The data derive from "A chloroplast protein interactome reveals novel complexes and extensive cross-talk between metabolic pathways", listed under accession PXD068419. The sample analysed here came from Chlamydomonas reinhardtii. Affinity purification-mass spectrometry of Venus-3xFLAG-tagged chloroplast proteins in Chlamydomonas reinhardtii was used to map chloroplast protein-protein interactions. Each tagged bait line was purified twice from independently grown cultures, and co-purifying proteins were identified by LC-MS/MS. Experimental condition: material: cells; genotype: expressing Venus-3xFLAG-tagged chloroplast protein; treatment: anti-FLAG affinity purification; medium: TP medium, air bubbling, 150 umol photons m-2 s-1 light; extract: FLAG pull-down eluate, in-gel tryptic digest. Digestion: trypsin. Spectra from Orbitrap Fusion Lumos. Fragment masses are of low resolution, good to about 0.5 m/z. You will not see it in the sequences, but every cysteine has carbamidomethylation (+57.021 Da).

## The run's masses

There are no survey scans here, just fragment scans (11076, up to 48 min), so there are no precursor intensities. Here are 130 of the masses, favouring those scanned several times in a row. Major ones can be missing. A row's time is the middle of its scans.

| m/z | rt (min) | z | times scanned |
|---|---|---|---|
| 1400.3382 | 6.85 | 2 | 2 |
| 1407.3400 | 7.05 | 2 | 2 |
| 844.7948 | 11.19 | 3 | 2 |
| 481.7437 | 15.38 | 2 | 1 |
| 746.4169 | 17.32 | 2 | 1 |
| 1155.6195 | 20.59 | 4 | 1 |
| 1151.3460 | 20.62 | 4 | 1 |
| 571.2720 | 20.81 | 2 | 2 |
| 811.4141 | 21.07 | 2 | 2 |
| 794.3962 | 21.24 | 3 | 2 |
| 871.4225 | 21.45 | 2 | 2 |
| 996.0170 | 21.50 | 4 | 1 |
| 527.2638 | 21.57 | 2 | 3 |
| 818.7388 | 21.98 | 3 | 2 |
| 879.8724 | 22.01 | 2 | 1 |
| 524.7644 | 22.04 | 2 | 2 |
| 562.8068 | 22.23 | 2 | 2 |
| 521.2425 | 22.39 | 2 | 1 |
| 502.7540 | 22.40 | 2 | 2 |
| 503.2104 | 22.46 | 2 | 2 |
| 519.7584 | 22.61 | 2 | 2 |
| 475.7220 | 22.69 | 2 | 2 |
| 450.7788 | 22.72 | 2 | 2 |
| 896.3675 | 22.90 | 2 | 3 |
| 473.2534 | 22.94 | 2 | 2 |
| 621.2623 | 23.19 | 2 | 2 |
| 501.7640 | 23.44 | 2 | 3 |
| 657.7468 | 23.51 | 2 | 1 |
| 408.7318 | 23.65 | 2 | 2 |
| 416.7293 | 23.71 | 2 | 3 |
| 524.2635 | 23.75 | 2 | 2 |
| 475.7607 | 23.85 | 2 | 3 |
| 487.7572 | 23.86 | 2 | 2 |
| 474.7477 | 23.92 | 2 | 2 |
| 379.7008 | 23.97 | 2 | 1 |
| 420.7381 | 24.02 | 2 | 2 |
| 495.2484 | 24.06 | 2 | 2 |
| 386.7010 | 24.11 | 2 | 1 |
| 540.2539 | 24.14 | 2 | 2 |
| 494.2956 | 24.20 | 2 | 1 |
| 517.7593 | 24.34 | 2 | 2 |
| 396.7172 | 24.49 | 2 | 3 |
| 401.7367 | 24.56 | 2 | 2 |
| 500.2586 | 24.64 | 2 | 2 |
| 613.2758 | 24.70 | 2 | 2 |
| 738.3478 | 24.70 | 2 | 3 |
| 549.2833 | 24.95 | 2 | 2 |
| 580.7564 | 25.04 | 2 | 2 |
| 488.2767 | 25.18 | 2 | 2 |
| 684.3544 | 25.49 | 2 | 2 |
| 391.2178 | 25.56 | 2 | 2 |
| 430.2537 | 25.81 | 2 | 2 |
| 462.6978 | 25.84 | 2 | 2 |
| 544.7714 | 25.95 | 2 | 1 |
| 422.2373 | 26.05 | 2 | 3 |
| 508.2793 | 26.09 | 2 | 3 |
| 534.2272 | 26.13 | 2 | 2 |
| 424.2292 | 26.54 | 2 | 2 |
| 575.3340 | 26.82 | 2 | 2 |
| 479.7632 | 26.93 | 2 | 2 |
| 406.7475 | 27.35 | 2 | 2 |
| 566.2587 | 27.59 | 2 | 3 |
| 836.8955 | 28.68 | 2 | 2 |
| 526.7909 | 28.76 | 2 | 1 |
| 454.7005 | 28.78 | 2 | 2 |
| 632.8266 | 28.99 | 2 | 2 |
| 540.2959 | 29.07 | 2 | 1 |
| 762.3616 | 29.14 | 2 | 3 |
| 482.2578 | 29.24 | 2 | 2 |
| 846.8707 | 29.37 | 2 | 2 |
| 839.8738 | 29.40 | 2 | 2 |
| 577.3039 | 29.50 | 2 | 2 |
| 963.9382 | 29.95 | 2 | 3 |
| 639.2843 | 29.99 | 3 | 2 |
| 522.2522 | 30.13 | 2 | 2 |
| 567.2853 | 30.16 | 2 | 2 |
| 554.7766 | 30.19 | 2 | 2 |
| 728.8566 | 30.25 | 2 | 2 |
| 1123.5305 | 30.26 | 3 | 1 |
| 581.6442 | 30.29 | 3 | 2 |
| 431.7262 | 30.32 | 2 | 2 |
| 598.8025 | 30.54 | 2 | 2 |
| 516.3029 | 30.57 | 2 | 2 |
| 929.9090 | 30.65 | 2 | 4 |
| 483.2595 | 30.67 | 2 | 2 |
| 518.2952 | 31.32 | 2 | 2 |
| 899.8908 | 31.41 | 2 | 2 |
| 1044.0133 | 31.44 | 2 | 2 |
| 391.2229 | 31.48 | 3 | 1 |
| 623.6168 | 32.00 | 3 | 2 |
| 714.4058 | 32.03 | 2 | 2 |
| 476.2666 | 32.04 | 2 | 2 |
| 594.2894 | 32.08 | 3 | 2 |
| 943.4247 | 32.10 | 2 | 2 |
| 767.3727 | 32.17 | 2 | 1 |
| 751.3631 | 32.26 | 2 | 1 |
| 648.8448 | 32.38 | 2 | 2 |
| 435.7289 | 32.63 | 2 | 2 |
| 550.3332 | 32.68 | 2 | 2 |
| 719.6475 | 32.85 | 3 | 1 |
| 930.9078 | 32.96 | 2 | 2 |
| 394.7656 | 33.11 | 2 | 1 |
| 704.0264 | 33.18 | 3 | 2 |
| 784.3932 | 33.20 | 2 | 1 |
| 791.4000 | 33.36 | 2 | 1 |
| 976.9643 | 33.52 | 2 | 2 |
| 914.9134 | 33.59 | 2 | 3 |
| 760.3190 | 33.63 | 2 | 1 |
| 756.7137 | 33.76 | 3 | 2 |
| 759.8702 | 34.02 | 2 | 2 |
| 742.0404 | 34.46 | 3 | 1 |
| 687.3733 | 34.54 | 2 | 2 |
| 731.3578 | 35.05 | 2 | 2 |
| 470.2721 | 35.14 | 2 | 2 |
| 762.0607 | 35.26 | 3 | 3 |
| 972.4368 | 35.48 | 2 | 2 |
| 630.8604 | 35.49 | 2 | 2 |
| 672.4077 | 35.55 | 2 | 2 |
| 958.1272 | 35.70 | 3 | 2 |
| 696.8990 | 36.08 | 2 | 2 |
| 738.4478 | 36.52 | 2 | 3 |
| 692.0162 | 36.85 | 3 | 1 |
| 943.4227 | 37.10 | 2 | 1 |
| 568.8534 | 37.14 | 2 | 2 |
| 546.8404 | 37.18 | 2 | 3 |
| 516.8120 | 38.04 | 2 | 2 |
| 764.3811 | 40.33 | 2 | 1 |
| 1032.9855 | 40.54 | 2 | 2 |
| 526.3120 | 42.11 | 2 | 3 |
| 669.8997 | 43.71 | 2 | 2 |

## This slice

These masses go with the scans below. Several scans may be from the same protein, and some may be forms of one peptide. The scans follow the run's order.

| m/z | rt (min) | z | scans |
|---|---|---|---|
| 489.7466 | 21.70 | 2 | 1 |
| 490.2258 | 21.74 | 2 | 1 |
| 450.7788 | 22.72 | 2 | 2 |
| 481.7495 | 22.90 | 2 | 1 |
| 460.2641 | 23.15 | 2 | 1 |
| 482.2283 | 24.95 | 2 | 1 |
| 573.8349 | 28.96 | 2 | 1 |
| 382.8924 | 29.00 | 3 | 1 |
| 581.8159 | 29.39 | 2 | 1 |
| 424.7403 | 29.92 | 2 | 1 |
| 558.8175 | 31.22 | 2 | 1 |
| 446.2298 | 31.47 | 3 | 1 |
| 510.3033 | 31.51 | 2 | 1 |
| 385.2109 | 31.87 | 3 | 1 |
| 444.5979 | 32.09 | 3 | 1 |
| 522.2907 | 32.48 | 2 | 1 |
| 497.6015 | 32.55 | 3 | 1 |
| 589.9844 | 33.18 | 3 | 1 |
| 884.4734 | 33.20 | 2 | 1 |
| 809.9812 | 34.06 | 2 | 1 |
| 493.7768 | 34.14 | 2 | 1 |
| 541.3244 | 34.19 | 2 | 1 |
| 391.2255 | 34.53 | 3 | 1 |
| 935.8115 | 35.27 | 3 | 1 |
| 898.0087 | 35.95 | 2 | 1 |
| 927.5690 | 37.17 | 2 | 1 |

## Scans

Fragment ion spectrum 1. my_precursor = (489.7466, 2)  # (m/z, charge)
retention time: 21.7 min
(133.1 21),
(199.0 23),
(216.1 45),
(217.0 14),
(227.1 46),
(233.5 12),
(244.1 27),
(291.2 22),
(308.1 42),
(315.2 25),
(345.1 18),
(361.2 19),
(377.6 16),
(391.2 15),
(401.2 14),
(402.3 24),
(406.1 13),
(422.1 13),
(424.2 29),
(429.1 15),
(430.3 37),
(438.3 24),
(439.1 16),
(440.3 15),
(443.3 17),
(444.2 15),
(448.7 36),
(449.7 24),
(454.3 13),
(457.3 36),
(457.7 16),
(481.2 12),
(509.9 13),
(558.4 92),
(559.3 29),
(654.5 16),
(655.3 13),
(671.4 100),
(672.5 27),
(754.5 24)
Rank 1: CM(+15.99)ITGRPK (98%)
Protein: Small ribosomal subunit protein uS14c (rps14, Q9GGE2)
What each peak is:
- y(6), 671.4
- y(5), 558.4
- b(2), 308.1
- y(4), 457.3
- y(5) isotope, 559.3
- y(6) isotope, 672.5
- y(2), 244.1
- a(1), 133.1

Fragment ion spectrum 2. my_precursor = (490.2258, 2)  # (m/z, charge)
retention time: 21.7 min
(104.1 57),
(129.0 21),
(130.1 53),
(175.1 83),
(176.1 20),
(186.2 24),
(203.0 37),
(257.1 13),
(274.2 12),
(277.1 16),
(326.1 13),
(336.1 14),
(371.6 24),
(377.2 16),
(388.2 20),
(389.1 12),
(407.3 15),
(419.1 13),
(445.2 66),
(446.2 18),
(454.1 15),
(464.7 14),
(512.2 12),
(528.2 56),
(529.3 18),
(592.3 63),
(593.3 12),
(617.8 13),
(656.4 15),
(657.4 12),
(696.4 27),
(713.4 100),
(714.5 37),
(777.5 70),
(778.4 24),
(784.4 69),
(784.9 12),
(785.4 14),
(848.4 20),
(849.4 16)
Rank 1: MAGQM(+15.99)GNVR (99%)
Protein: Large ribosomal subunit protein uL3c (CHLRE_48g761197v5, A8JE35)
What each peak is:
- y(1) or a(2), 175.1
- y(7), 777.5
- y(4), 445.2
- y(5), 592.3
- b(2), 203.0
- y(7) isotope, 778.4
- y(3) or b(4), 388.2
- y(8), 848.4
- y(4) isotope, 446.2
- y(2)-NH3, 257.1
- y(2), 274.2
- y(5) isotope, 593.3

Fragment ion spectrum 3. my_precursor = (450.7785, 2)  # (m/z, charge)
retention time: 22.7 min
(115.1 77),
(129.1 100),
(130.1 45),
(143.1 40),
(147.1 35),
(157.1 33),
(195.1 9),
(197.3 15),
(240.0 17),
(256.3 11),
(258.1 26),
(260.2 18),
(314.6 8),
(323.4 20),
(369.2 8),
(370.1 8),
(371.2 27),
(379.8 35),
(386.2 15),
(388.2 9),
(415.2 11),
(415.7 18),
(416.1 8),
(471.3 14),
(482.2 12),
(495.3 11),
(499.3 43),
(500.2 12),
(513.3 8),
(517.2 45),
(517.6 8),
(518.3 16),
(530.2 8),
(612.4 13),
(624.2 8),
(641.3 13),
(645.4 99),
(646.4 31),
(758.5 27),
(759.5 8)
Rank 1: AALKEQIK (99%)
Protein: Small ribosomal subunit protein uS14c (rps14, Q9GGE2)
What each peak is:
- y(1)-H2O, 129.1
- y(5), 645.4
- a(2), 115.1
- y(4), 517.2
- b(2), 143.1
- y(1), 147.1
- y(6)^2+, 379.8
- y(5) isotope, 646.4
- y(6), 758.5
- y(5)^2+, 323.4
- y(7)^2+, 415.7
- y(2), 260.2
- b(6), 641.3
- b(3), 256.3
- b(5)-H2O, 495.3
- y(3), 388.2
- y(6) isotope, 759.5
- b(6)-NH3, 624.2
- b(5), 513.3

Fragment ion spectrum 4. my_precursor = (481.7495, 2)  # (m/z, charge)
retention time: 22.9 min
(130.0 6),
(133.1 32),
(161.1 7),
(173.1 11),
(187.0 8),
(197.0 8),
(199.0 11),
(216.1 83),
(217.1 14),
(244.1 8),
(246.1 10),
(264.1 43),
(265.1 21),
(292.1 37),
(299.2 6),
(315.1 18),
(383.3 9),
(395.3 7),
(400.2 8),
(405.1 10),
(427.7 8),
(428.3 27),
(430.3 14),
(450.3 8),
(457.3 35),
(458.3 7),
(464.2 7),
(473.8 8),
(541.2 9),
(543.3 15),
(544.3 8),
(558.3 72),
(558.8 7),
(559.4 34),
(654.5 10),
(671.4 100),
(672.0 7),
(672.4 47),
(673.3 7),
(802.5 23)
Compared with scan 1, this peptide measures about 15.99 Da lighter. Shared peaks include that scan's y(2), y(4), y(5) and y(6). Moved by the same mass: scan 1's b(2) to 292.1.
Rank 1: CMITGRPK (99%)
Protein: Small ribosomal subunit protein uS14c (rps14, Q9GGE2)
What each peak is:
- y(6), 671.4
- y(5), 558.3
- a(2), 264.1
- b(2), 292.1
- y(4), 457.3
- a(1), 133.1
- y(7), 802.5
- b(3), 405.1
- y(3)-NH3, 383.3
- y(5)-NH3, 541.2
- y(2), 244.1
- y(3), 400.2
- y(4) isotope, 458.3
- y(1)-NH3, 130.0

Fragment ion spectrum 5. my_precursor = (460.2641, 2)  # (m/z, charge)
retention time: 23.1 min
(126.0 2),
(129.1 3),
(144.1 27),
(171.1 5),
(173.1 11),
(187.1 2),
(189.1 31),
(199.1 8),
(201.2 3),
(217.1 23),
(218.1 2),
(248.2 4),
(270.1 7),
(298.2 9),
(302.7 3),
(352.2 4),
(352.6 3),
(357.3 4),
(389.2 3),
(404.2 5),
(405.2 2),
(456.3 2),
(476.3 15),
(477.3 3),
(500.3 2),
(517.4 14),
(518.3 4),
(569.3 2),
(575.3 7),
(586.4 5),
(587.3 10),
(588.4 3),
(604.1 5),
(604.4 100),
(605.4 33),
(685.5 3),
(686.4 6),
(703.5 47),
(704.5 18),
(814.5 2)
Rank 1: DTVSLRTK (95%)
Protein: Small ribosomal subunit protein uS4c (rps4, P48270)
What each peak is:
- y(5), 604.4
- y(6), 703.5
- y(5) isotope, 605.4
- a(2), 189.1
- b(2), 217.1
- y(6) isotope, 704.5
- y(4), 517.4
- y(5)-NH3, 587.3
- b(3)-H2O, 298.2
- b(2)-H2O, 199.1
- y(6)-NH3, 686.4
- y(3), 404.2
- y(5)-H2O, 586.4
- y(2), 248.2
- y(6)^2+, 352.2
- y(4) isotope, 518.3
- y(1)-H2O, 129.1
- y(5)^2+, 302.7
- y(5)-NH3 isotope, 588.4
- y(6)-H2O, 685.5
- y(4)-NH3, 500.3
- y(3) isotope, 405.2

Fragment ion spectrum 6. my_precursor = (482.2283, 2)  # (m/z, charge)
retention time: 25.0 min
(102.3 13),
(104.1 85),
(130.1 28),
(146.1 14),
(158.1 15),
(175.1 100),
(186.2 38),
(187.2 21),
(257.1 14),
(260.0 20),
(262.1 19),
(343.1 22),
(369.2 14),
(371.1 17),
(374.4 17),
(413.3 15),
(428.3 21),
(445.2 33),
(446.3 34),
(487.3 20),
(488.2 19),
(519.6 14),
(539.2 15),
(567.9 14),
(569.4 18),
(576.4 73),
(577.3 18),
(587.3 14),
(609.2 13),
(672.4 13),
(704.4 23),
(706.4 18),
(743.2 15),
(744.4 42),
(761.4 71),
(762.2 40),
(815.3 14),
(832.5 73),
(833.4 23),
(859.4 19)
Against scan 2, this peptide measures about 16.00 Da lighter. Recurring here: scan 2's y(4). Shifted by that mass: scan 2's y(5) to 576.4, y(7) to 761.4, y(8) to 832.5.
Rank 1: MAGQMGNVR (99%)
Protein: Large ribosomal subunit protein uL3c (CHLRE_48g761197v5, A8JE35)
What each peak is:
- y(1) or a(2), 175.1
- y(8), 832.5
- y(5), 576.4
- y(7), 761.4
- y(7)-NH3, 744.4
- y(7) isotope, 762.2
- y(4), 445.2
- y(8) isotope, 833.4
- y(6), 704.4
- y(4)-NH3, 428.3
- b(3), 260.0
- y(5) isotope, 577.3
- y(1)-NH3, 158.1
- y(2)-NH3, 257.1
- b(7)-H2O, 672.4

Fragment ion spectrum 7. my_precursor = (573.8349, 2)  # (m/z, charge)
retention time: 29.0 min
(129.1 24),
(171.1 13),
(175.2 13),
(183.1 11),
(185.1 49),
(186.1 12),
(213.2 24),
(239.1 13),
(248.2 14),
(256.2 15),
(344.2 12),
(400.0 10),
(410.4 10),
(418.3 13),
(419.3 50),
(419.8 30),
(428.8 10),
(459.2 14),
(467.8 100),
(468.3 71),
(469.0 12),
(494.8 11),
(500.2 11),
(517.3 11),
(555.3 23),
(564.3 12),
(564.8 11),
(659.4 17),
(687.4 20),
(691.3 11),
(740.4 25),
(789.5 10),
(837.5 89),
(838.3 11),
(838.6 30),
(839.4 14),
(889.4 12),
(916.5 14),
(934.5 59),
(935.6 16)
Rank 1: VIPPGQHGLTK (99%)
Protein: Small ribosomal subunit protein uS4c (rps4, P48270)
What each peak is:
- y(9)^2+, 467.8
- y(8), 837.5
- y(9), 934.5
- y(8)^2+, 419.3
- a(2), 185.1
- y(7), 740.4
- b(2), 213.2
- y(1)-H2O, 129.1
- y(5), 555.3
- y(9) isotope, 935.6
- y(9)-H2O, 916.5
- y(2), 248.2
- y(4), 418.3
- y(8) isotope, 838.3
- precursor-H2O^2+, 564.8

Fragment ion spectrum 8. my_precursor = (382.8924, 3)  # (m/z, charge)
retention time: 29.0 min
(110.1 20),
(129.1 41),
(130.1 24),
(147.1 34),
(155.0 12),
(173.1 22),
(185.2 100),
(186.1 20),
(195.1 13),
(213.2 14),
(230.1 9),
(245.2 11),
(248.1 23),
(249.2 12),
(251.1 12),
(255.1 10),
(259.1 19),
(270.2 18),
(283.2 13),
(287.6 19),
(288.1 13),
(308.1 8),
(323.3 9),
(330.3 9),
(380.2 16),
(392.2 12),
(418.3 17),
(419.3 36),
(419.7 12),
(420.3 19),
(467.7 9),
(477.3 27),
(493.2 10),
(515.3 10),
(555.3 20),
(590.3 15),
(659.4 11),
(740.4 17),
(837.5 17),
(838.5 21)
The same neutral mass as scan 7, at another charge and at about the same time. Recurring here: scan 7's b(2), y(2), y(4), y(5), y(7), y(8), y(8)^2+ and y(9)^2+.
Rank 1: VIPPGQHGLTK (99%)
Protein: Small ribosomal subunit protein uS4c (rps4, P48270)
What each peak is:
- a(2), 185.2
- y(1)-H2O, 129.1
- y(8)^2+, 419.3
- y(1), 147.1
- y(2), 248.1
- Imm-H, 110.1
- y(5), 555.3
- b(6)-H2O^2+, 287.6
- y(4), 418.3
- y(7), 740.4
- y(8), 837.5
- b(2), 213.2
- b(2)-H2O, 195.1
- y(2)-H2O, 230.1
- y(9)^2+, 467.7

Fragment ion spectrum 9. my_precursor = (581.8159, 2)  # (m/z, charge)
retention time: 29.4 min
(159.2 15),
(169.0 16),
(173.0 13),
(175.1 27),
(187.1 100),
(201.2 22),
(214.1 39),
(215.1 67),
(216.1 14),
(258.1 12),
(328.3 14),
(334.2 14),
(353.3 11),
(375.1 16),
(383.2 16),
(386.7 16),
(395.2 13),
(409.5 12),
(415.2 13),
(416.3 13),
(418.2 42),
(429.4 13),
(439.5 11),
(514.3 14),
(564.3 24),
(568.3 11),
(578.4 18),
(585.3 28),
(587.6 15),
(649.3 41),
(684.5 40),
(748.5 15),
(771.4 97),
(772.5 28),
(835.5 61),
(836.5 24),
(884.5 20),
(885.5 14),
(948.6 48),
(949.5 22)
Rank 1: DVISVAM(+15.99)KQR (99%)
Protein: Small ribosomal subunit protein uS4c (rps4, P48270)
What each peak is:
- a(2), 187.1
- b(2), 215.1
- y(7), 835.5
- y(8), 948.6
- y(7)^2+, 418.2
- y(5), 649.3
- b(6), 585.3
- y(1), 175.1
- y(7) isotope, 836.5
- y(8) isotope, 949.5
- y(4), 578.4
- y(6), 748.5
- b(5), 514.3
- b(3), 328.3
- b(4), 415.2

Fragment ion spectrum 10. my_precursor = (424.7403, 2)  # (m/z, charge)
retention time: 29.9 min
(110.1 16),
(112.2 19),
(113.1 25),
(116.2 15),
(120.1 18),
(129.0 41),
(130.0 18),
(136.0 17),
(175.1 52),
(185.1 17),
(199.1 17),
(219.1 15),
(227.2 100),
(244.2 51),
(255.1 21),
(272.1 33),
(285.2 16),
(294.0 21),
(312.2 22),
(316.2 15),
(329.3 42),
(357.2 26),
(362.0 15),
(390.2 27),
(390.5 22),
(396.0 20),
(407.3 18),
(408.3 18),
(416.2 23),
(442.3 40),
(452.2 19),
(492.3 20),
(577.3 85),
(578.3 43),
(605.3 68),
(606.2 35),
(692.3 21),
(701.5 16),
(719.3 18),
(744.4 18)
Rank 1: SRYLGPR (98%)
Protein: Small ribosomal subunit protein uS4c (rps4, P48270)
What each peak is:
- b(5), 577.3
- y(5), 605.3
- y(1), 175.1
- b(2), 244.2
- b(5) isotope, 578.3
- y(3), 329.3
- y(4), 442.3
- y(5) isotope, 606.2
- y(2), 272.1
- b(3)-NH3, 390.2
- y(3)-NH3, 312.2
- a(4), 492.3
- b(3), 407.3
- y(6)-NH3, 744.4
- Imm-Y, 136.0

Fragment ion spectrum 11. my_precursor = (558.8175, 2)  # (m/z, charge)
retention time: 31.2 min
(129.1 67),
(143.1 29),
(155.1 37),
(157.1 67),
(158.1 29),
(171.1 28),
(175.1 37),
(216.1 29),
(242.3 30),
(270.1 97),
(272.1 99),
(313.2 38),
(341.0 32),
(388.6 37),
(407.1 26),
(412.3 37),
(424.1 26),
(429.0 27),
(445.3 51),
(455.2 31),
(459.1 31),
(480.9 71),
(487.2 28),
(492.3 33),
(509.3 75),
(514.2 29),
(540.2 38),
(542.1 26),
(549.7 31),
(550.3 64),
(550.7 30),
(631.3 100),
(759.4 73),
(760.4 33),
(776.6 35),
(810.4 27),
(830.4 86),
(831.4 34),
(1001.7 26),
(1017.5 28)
Rank 1: VGLAQGYRPR (99%)
Protein: Large ribosomal subunit protein uL23c (rpl23, Q8HTL3)
What each peak is:
- y(2), 272.1
- b(3), 270.1
- y(9)^2+, 509.3
- y(8)^2+, 480.9
- a(2), 129.1
- b(2), 157.1
- a(4), 313.2
- y(6)^2+, 388.6
- y(1), 175.1
- y(6), 776.6
- precursor-H2O^2+, 549.7
- y(9), 1017.5
- y(7)^2+, 424.1

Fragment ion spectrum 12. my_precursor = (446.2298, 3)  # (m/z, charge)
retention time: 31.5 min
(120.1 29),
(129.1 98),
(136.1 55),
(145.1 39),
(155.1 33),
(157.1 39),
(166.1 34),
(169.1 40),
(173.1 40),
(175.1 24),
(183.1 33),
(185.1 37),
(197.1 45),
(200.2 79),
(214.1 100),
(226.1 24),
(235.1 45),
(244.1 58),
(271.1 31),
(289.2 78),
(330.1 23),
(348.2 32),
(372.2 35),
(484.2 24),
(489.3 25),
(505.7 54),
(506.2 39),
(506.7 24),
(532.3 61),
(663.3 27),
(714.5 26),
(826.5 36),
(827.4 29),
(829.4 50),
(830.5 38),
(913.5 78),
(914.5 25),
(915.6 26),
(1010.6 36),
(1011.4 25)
Rank 1: VNIPSYMCKPK (99%)
Protein: Small ribosomal subunit protein uS4c (rps4, P48270)
What each peak is:
- b(2), 214.1
- y(1)-H2O, 129.1
- y(7), 913.5
- y(4), 532.3
- y(2), 244.1
- Imm-Y, 136.1
- y(8)^2+, 505.7
- y(8), 1010.6
- y(6), 826.5
- y(3), 372.2
- y(5), 663.3
- y(7) isotope, 914.5
- y(8) isotope, 1011.4
- y(2)-H2O, 226.1

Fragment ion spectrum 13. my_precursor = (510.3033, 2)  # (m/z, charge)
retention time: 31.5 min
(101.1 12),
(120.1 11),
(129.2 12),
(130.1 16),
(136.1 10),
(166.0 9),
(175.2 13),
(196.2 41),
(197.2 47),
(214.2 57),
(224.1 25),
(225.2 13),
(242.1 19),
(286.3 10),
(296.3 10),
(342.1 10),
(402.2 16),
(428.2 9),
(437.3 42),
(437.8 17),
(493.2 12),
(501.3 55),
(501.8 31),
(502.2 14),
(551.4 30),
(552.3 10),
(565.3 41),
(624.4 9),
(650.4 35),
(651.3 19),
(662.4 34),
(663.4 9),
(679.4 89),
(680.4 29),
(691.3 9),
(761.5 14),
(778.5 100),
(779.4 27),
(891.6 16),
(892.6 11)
Rank 1: QLVNYVRK (99%)
Protein: Small ribosomal subunit protein uS4c (rps4, P48270)
What each peak is:
- y(6), 778.5
- y(5), 679.4
- a(2), 214.2
- precursor-H2O^2+, 501.3
- b(7)^2+ or b(4)-H2O, 437.3
- y(4), 565.3
- y(5)-NH3, 662.4
- y(5) isotope, 680.4
- y(6) isotope, 779.4
- b(2)-H2O, 224.1
- b(2), 242.1
- y(7), 891.6
- y(3), 402.2
- y(1)-NH3, 130.1
- y(1)-H2O, 129.2
- a(1), 101.1
- y(7) isotope, 892.6
- Imm-Y, 136.1
- y(2)-NH3, 286.3
- y(5)-NH3 isotope, 663.4

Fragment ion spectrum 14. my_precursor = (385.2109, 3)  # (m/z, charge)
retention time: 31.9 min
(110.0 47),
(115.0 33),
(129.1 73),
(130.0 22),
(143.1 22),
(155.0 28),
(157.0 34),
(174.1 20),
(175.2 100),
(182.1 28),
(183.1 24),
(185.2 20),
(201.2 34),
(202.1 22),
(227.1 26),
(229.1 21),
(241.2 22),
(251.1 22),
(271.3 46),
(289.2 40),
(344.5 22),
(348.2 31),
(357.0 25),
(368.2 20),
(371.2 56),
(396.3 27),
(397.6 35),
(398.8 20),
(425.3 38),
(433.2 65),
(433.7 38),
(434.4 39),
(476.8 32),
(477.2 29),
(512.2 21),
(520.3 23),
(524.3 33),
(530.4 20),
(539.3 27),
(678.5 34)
Rank 1: NSSAVRLHNR (99%)
Protein: Small ribosomal subunit protein uS14c (rps14, Q9GGE2)
What each peak is:
- y(1), 175.2
- y(7)^2+ or b(8)^2+, 433.2
- Imm-H, 110.0
- y(2)-H2O or b(3)-H2O, 271.3
- y(2) or b(3), 289.2
- y(6)^2+, 397.6
- y(8)^2+, 476.8
- y(5)^2+, 348.2
- y(4), 539.3
- y(9)^2+, 520.3
- a(2), 174.1
- b(2)-NH3, 185.2

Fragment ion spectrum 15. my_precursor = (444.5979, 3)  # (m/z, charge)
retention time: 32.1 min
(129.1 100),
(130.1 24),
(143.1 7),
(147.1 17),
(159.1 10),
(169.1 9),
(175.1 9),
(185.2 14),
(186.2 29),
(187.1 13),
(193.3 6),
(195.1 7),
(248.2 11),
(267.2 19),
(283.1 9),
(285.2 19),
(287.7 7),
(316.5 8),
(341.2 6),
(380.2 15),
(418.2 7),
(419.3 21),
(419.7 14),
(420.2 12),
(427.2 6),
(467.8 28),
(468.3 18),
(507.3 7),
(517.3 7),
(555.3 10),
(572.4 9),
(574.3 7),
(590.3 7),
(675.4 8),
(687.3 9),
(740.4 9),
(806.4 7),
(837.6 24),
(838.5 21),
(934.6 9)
Against scan 8, the neutral mass is about 185.12 Da heavier. Recurring here: that scan's y(1), y(2), y(4), y(5), y(7), y(8), y(8)^2+ and y(9)^2+.
Rank 1: GKVIPPGQHGLTK (99%)
Protein: Small ribosomal subunit protein uS4c (rps4, P48270)
What each peak is:
- y(1)-H2O, 129.1
- b(2), 186.2
- y(9)^2+, 467.8
- y(8), 837.6
- y(8)^2+, 419.3
- b(3)-H2O, 267.2
- b(3), 285.2
- y(1), 147.1
- b(4)-H2O or b(8)-H2O^2+, 380.2
- y(2), 248.2
- y(5), 555.3
- b(2)-NH3, 169.1
- y(7), 740.4
- y(9), 934.6
- b(6)-H2O^2+, 287.7
- y(4), 418.2
- b(3)^2+, 143.1

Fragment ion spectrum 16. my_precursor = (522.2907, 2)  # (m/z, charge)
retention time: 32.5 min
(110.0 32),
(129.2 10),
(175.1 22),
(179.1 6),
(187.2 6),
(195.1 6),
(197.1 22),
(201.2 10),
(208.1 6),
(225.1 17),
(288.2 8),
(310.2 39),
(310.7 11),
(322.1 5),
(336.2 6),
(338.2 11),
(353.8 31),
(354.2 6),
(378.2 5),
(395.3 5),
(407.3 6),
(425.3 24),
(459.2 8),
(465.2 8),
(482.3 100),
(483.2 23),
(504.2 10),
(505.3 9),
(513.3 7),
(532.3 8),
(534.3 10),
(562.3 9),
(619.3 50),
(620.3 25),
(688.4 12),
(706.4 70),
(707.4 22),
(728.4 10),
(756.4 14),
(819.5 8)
Rank 1: (-17.03)-QLISHGHIR (99%)
Protein: Small ribosomal subunit protein uS4c (rps4, P48270)
What each peak is:
- y(4), 482.3
- y(6), 706.4
- y(5), 619.3
- a(3), 310.2
- Imm-H, 110.0
- y(6)^2+, 353.8
- y(5) isotope, 620.3
- y(3) or b(4), 425.3
- y(4) isotope, 483.2
- y(6) isotope, 707.4
- a(2), 197.1
- y(1), 175.1
- b(2), 225.1
- b(7), 756.4
- y(6)-H2O, 688.4
- b(3), 338.2
- a(5), 534.3
- b(5), 562.3
- y(7), 819.5
- y(4)-NH3, 465.2
- y(2), 288.2
- precursor-H2O^2+, 513.3
- b(2)-NH3, 208.1

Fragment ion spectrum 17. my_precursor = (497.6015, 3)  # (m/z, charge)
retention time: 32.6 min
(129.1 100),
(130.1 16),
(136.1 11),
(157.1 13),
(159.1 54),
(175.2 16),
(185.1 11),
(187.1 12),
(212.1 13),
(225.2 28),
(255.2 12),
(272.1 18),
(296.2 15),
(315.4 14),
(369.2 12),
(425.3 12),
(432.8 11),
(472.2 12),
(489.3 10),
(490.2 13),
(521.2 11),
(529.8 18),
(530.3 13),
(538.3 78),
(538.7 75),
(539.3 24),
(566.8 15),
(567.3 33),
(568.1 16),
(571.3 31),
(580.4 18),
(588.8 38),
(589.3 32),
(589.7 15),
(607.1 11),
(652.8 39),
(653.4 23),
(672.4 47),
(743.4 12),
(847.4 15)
Rank 1: SVKTPNYICRPR (99%)
Protein: Small ribosomal subunit protein uS4c (rps4, P48270)
What each peak is:
- y(8)^2+, 538.3
- a(2), 159.1
- y(10)^2+, 652.8
- y(9)^2+, 588.8
- y(2), 272.1
- y(1), 175.2
- b(3), 315.4
- y(7)^2+, 490.2
- b(2), 187.1
- y(2)-NH3, 255.2
- y(6)^2+, 432.8
- Imm-Y, 136.1

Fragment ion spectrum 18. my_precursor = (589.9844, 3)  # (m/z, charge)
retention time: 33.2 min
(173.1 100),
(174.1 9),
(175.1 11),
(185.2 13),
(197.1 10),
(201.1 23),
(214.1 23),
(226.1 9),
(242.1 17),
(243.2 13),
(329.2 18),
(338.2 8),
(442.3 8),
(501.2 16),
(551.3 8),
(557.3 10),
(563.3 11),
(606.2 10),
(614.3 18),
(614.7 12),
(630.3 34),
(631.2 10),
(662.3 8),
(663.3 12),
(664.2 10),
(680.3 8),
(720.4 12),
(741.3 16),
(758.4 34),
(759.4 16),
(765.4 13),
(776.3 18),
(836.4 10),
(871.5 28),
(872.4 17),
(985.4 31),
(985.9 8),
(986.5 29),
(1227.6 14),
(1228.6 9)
Rank 1: SLQLVNKNLQEYYR (99%)
Protein: Small ribosomal subunit protein uS4c (rps4, P48270)
What each peak is:
- a(2), 173.1
- y(4), 630.3
- y(5), 758.4
- y(7), 985.4
- y(6), 871.5
- b(2), 201.1
- b(3), 329.2
- y(9)^2+, 614.3
- y(6) isotope, 872.4
- y(5)-NH3, 741.3
- y(5) isotope, 759.4
- y(3), 501.2
- y(9), 1227.6
- y(11)^2+, 720.4
- y(1), 175.1
- y(8)^2+, 557.3
- y(4) isotope, 631.2
- y(9) isotope, 1228.6
- y(2), 338.2
- b(4), 442.3

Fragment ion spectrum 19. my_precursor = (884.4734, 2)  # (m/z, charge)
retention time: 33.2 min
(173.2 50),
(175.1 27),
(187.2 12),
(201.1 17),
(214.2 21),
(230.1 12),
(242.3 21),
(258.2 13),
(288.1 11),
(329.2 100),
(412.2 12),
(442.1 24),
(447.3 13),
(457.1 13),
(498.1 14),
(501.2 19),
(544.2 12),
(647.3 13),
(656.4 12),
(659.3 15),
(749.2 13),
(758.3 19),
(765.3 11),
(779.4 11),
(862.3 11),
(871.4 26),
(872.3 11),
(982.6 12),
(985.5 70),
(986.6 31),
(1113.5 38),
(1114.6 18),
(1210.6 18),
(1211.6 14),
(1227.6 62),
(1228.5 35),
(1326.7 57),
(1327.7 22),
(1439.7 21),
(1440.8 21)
The same neutral mass as scan 18, in a different charge state and at about the same time. Shared peaks include scan 18's b(3), b(4), y(1), y(3), y(5), y(6), y(7) and y(9).
Rank 1: SLQLVNKNLQEYYR (99%)
Protein: Small ribosomal subunit protein uS4c (rps4, P48270)
What each peak is:
- b(3), 329.2
- y(7), 985.5
- y(9), 1227.6
- y(10), 1326.7
- a(2), 173.2
- y(8), 1113.5
- y(9) isotope, 1228.5
- y(7) isotope, 986.6
- y(1), 175.1
- y(6), 871.4
- b(4), 442.1
- y(10) isotope, 1327.7
- y(11) isotope, 1440.8
- y(11), 1439.7
- y(5), 758.3
- y(3), 501.2
- y(9)-NH3, 1210.6
- y(8) isotope, 1114.6
- b(2), 201.1
- y(9)-NH3 isotope, 1211.6
- a(9), 982.6
- y(6) isotope, 872.3

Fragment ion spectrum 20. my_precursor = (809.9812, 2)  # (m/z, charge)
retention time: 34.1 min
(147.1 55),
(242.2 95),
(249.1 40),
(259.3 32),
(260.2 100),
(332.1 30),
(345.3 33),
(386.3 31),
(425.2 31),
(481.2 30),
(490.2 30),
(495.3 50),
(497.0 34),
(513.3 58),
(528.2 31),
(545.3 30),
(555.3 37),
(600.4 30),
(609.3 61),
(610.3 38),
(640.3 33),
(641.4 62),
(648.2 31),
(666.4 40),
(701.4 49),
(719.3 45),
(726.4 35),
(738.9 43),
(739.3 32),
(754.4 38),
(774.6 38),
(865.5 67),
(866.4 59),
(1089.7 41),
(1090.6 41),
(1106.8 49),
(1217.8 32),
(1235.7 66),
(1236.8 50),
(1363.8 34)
Relative to scan 3, this peptide measures about 718.41 Da heavier. The peaks in common include scan 3's b(5), b(6), y(1) and y(2). Moved by the same mass, divided by the ion's charge: that scan's y(3) to 1106.8 (y(9) here), y(4) to 1235.7 (y(10) here), y(5) to 1363.8 (y(11) here), y(6)^2+ to 738.9 (y(12)^2+ here), y(7)^2+ to 774.6 (y(13)^2+ here).
Rank 1: AALKEQIKQTTFLK (99%)
Protein: Small ribosomal subunit protein uS14c (rps14, Q9GGE2)
What each peak is:
- y(2), 260.2
- y(2)-H2O, 242.2
- y(7), 865.5
- y(10), 1235.7
- b(6), 641.4
- y(5), 609.3
- b(5), 513.3
- y(1), 147.1
- y(10) isotope, 1236.8
- b(5)-H2O, 495.3
- y(9), 1106.8
- y(12)^2+, 738.9
- b(7), 754.4
- y(13)^2+, 774.6
- y(11), 1363.8

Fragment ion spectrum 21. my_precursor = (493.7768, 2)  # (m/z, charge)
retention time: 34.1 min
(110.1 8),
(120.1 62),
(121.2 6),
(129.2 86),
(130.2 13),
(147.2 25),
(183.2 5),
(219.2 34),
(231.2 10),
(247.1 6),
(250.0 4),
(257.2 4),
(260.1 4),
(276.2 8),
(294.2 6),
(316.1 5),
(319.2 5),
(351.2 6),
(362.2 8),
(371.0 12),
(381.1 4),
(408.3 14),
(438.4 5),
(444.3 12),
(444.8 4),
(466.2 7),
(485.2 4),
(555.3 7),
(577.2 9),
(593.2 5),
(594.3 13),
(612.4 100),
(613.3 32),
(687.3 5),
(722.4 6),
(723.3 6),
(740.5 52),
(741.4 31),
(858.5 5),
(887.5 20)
Rank 1: VFKGFGGFK (99%)
Protein: Small ribosomal subunit protein uS4c (rps4, P48270)
What each peak is:
- y(6), 612.4
- y(1)-H2O, 129.2
- Imm-F, 120.1
- y(7), 740.5
- a(2), 219.2
- y(6) isotope, 613.3
- y(7) isotope, 741.4
- y(1), 147.2
- y(8), 887.5
- y(4), 408.3
- y(6)-H2O, 594.3
- y(7)^2+, 371.0
- y(8)^2+, 444.3
- y(2)-H2O, 276.2
- y(5), 555.3
- y(7)-H2O, 722.4
- b(2), 247.1
- y(2), 294.2
- y(3), 351.2

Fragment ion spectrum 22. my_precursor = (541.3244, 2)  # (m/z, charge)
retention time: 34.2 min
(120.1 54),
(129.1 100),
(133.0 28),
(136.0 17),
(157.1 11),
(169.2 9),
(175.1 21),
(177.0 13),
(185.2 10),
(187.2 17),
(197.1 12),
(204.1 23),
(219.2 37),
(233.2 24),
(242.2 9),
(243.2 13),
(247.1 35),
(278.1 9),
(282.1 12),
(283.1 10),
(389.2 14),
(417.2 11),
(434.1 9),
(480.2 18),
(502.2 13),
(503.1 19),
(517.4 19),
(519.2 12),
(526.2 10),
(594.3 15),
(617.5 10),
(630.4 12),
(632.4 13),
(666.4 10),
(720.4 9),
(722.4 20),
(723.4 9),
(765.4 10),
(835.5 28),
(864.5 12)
Rank 1: VFLKNYLKG (95%)
Protein: Small ribosomal subunit protein uS4c (rps4, P48270)
What each peak is:
- Imm-F, 120.1
- a(2), 219.2
- b(2), 247.1
- y(7), 835.5
- y(2), 204.1
- y(6), 722.4
- y(4), 480.2
- Imm-Y, 136.0
- y(5), 594.3
- b(6), 765.4
- y(6) isotope, 723.4

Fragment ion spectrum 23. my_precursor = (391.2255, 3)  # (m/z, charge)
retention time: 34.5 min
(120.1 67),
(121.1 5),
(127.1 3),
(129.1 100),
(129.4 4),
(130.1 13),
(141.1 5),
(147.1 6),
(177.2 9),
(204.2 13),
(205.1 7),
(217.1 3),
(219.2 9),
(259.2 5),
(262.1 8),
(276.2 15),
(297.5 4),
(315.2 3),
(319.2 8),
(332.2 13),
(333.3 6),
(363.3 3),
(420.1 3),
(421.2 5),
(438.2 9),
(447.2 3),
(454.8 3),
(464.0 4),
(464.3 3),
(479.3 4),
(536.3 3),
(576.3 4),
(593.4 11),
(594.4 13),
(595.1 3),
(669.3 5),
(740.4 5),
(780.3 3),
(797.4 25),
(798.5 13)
Relative to scan 21, the neutral mass is about 185.12 Da heavier. Recurring here: that scan's y(1). Shifted by that mass: scan 21's y(2) to 479.3 (y(4) here), y(3) to 536.3 (y(5) here), y(4) to 593.4 (y(6) here), y(5) to 740.4 (y(7) here), y(6) to 797.4 (y(8) here).
Rank 1: VFKGFGGFKGK (99%)
Protein: Small ribosomal subunit protein uS4c (rps4, P48270)
What each peak is:
- y(1)-H2O, 129.1
- Imm-F, 120.1
- y(8), 797.4
- y(8) isotope, 798.5
- y(2), 204.2
- y(3), 332.2
- y(6), 593.4
- a(2), 219.2
- b(6)^2+, 319.2
- y(1), 147.1
- y(7), 740.4
- y(4), 479.3
- y(6)-NH3, 576.3
- y(5), 536.3
- y(3)-NH3, 315.2

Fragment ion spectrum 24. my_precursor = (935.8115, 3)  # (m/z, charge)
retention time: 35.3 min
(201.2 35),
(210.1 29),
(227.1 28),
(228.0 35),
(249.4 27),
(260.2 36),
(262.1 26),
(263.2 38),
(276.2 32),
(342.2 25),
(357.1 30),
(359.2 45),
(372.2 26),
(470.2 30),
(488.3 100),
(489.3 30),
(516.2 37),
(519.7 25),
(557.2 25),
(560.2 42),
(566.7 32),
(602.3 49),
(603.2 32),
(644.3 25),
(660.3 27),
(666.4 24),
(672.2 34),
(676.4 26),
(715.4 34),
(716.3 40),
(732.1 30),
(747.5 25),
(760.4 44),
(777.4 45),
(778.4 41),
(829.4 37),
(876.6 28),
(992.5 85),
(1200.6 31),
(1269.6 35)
Rank 1: VYKATGTGSIASGDEVYLYINNPMLK with an M+1 precursor (90%)
Protein: Uncharacterized protein (CHLRE_09g406600v5, A8J7S1)
What each peak is:
- y(4), 488.3
- y(8), 992.5
- y(5), 602.3
- y(6), 716.3
- b(2), 263.2
- y(7), 829.4
- y(2), 260.2
- y(4)-H2O, 470.2
- y(4) isotope, 489.3

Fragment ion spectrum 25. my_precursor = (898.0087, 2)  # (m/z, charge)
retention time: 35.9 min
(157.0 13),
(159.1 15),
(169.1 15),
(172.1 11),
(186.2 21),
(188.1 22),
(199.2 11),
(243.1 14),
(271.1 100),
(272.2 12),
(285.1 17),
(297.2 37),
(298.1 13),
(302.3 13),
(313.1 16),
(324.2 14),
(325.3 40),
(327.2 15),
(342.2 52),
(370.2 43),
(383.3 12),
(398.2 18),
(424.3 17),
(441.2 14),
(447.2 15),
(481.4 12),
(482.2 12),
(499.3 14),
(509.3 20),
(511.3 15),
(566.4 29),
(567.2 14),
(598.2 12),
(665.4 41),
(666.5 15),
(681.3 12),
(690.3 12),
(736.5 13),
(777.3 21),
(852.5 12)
Rank 1: unknown

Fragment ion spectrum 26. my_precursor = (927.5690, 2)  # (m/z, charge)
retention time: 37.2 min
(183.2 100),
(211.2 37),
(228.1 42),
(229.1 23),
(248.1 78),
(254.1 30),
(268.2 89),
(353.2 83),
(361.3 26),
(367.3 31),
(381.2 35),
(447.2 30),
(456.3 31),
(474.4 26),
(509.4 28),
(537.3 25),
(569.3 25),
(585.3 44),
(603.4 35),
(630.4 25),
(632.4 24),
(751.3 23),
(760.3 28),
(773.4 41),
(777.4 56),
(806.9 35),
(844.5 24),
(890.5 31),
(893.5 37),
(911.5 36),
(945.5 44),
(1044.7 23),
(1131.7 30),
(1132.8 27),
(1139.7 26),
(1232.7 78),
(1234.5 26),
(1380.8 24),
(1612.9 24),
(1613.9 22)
Rank 1: IKPLGLTSVTAAVELITK (99%)
Protein: Small ribosomal subunit protein uS4c (rps4, P48270)
What each peak is:
- y(2), 248.1
- y(12), 1232.7
- y(9), 945.5
- y(5)-H2O, 585.3
- y(7), 773.4
- y(16)^2+, 806.9
- y(5), 603.4
- y(11), 1131.7
- b(5), 509.4
- y(11) isotope, 1132.8
- y(3), 361.3
- y(4), 474.4
- y(8), 844.5
- b(14), 1380.8
- y(16), 1612.9
- y(10), 1044.7
- y(16) isotope, 1613.9

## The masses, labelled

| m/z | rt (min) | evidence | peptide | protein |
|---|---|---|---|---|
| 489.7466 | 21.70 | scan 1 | CM(+15.99)ITGRPK | rps14 |
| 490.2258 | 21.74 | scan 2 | MAGQM(+15.99)GNVR | Large ribosomal subunit protein uL3c (A8JE35) |
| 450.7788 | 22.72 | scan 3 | AALKEQIK | rps14 |
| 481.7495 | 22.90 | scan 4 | CMITGRPK | rps14 |
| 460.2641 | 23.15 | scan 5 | DTVSLRTK | rps4 |
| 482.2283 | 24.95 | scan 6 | MAGQMGNVR | Large ribosomal subunit protein uL3c (A8JE35) |
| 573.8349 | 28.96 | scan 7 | VIPPGQHGLTK | rps4 |
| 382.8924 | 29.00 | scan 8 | VIPPGQHGLTK | rps4 |
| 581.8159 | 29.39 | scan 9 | DVISVAM(+15.99)KQR | rps4 |
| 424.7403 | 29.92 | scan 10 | SRYLGPR | rps4 |
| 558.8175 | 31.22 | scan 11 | VGLAQGYRPR | rpl23 |
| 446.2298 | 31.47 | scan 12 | VNIPSYMCKPK | rps4 |
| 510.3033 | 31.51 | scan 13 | QLVNYVRK | rps4 |
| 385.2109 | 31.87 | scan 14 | NSSAVRLHNR | rps14 |
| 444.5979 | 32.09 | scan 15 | GKVIPPGQHGLTK | rps4 |
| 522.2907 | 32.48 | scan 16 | (-17.03)-QLISHGHIR | rps4 |
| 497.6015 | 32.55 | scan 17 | SVKTPNYICRPR | rps4 |
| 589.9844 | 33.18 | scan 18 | SLQLVNKNLQEYYR | rps4 |
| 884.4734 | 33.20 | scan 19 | SLQLVNKNLQEYYR | rps4 |
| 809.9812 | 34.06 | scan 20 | AALKEQIKQTTFLK | rps14 |
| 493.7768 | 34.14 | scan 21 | VFKGFGGFK | rps4 |
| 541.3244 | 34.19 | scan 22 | VFLKNYLKG | rps4 |
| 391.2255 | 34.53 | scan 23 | VFKGFGGFKGK | rps4 |
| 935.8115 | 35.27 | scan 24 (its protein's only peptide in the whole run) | VYKATGTGSIASGDEVYLYINNPMLK with an M+1 precursor | Uncharacterized protein (A8J7S1) (rests on one peptide) |
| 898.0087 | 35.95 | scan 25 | unassigned | - |
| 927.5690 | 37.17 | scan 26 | IKPLGLTSVTAAVELITK | rps4 |

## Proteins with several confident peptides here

- Scans 1, 3, 4, 14 and 20: 4 peptides of Small ribosomal subunit protein uS14c (rps14, Q9GGE2). These scans cover residues 25-38 and 53-70 of its 100 residues.
- Scans 5, 7, 8, 9, 10, 12, 13, 15, 16, 17, 18, 19, 21, 22, 23 and 26: 14 peptides of Small ribosomal subunit protein uS4c (rps4, P48270). These scans cover residues 2-8, 30-51, 85-92, 130-138, 144-178, 198-215, 224-243 and 249-257 of its 257 residues.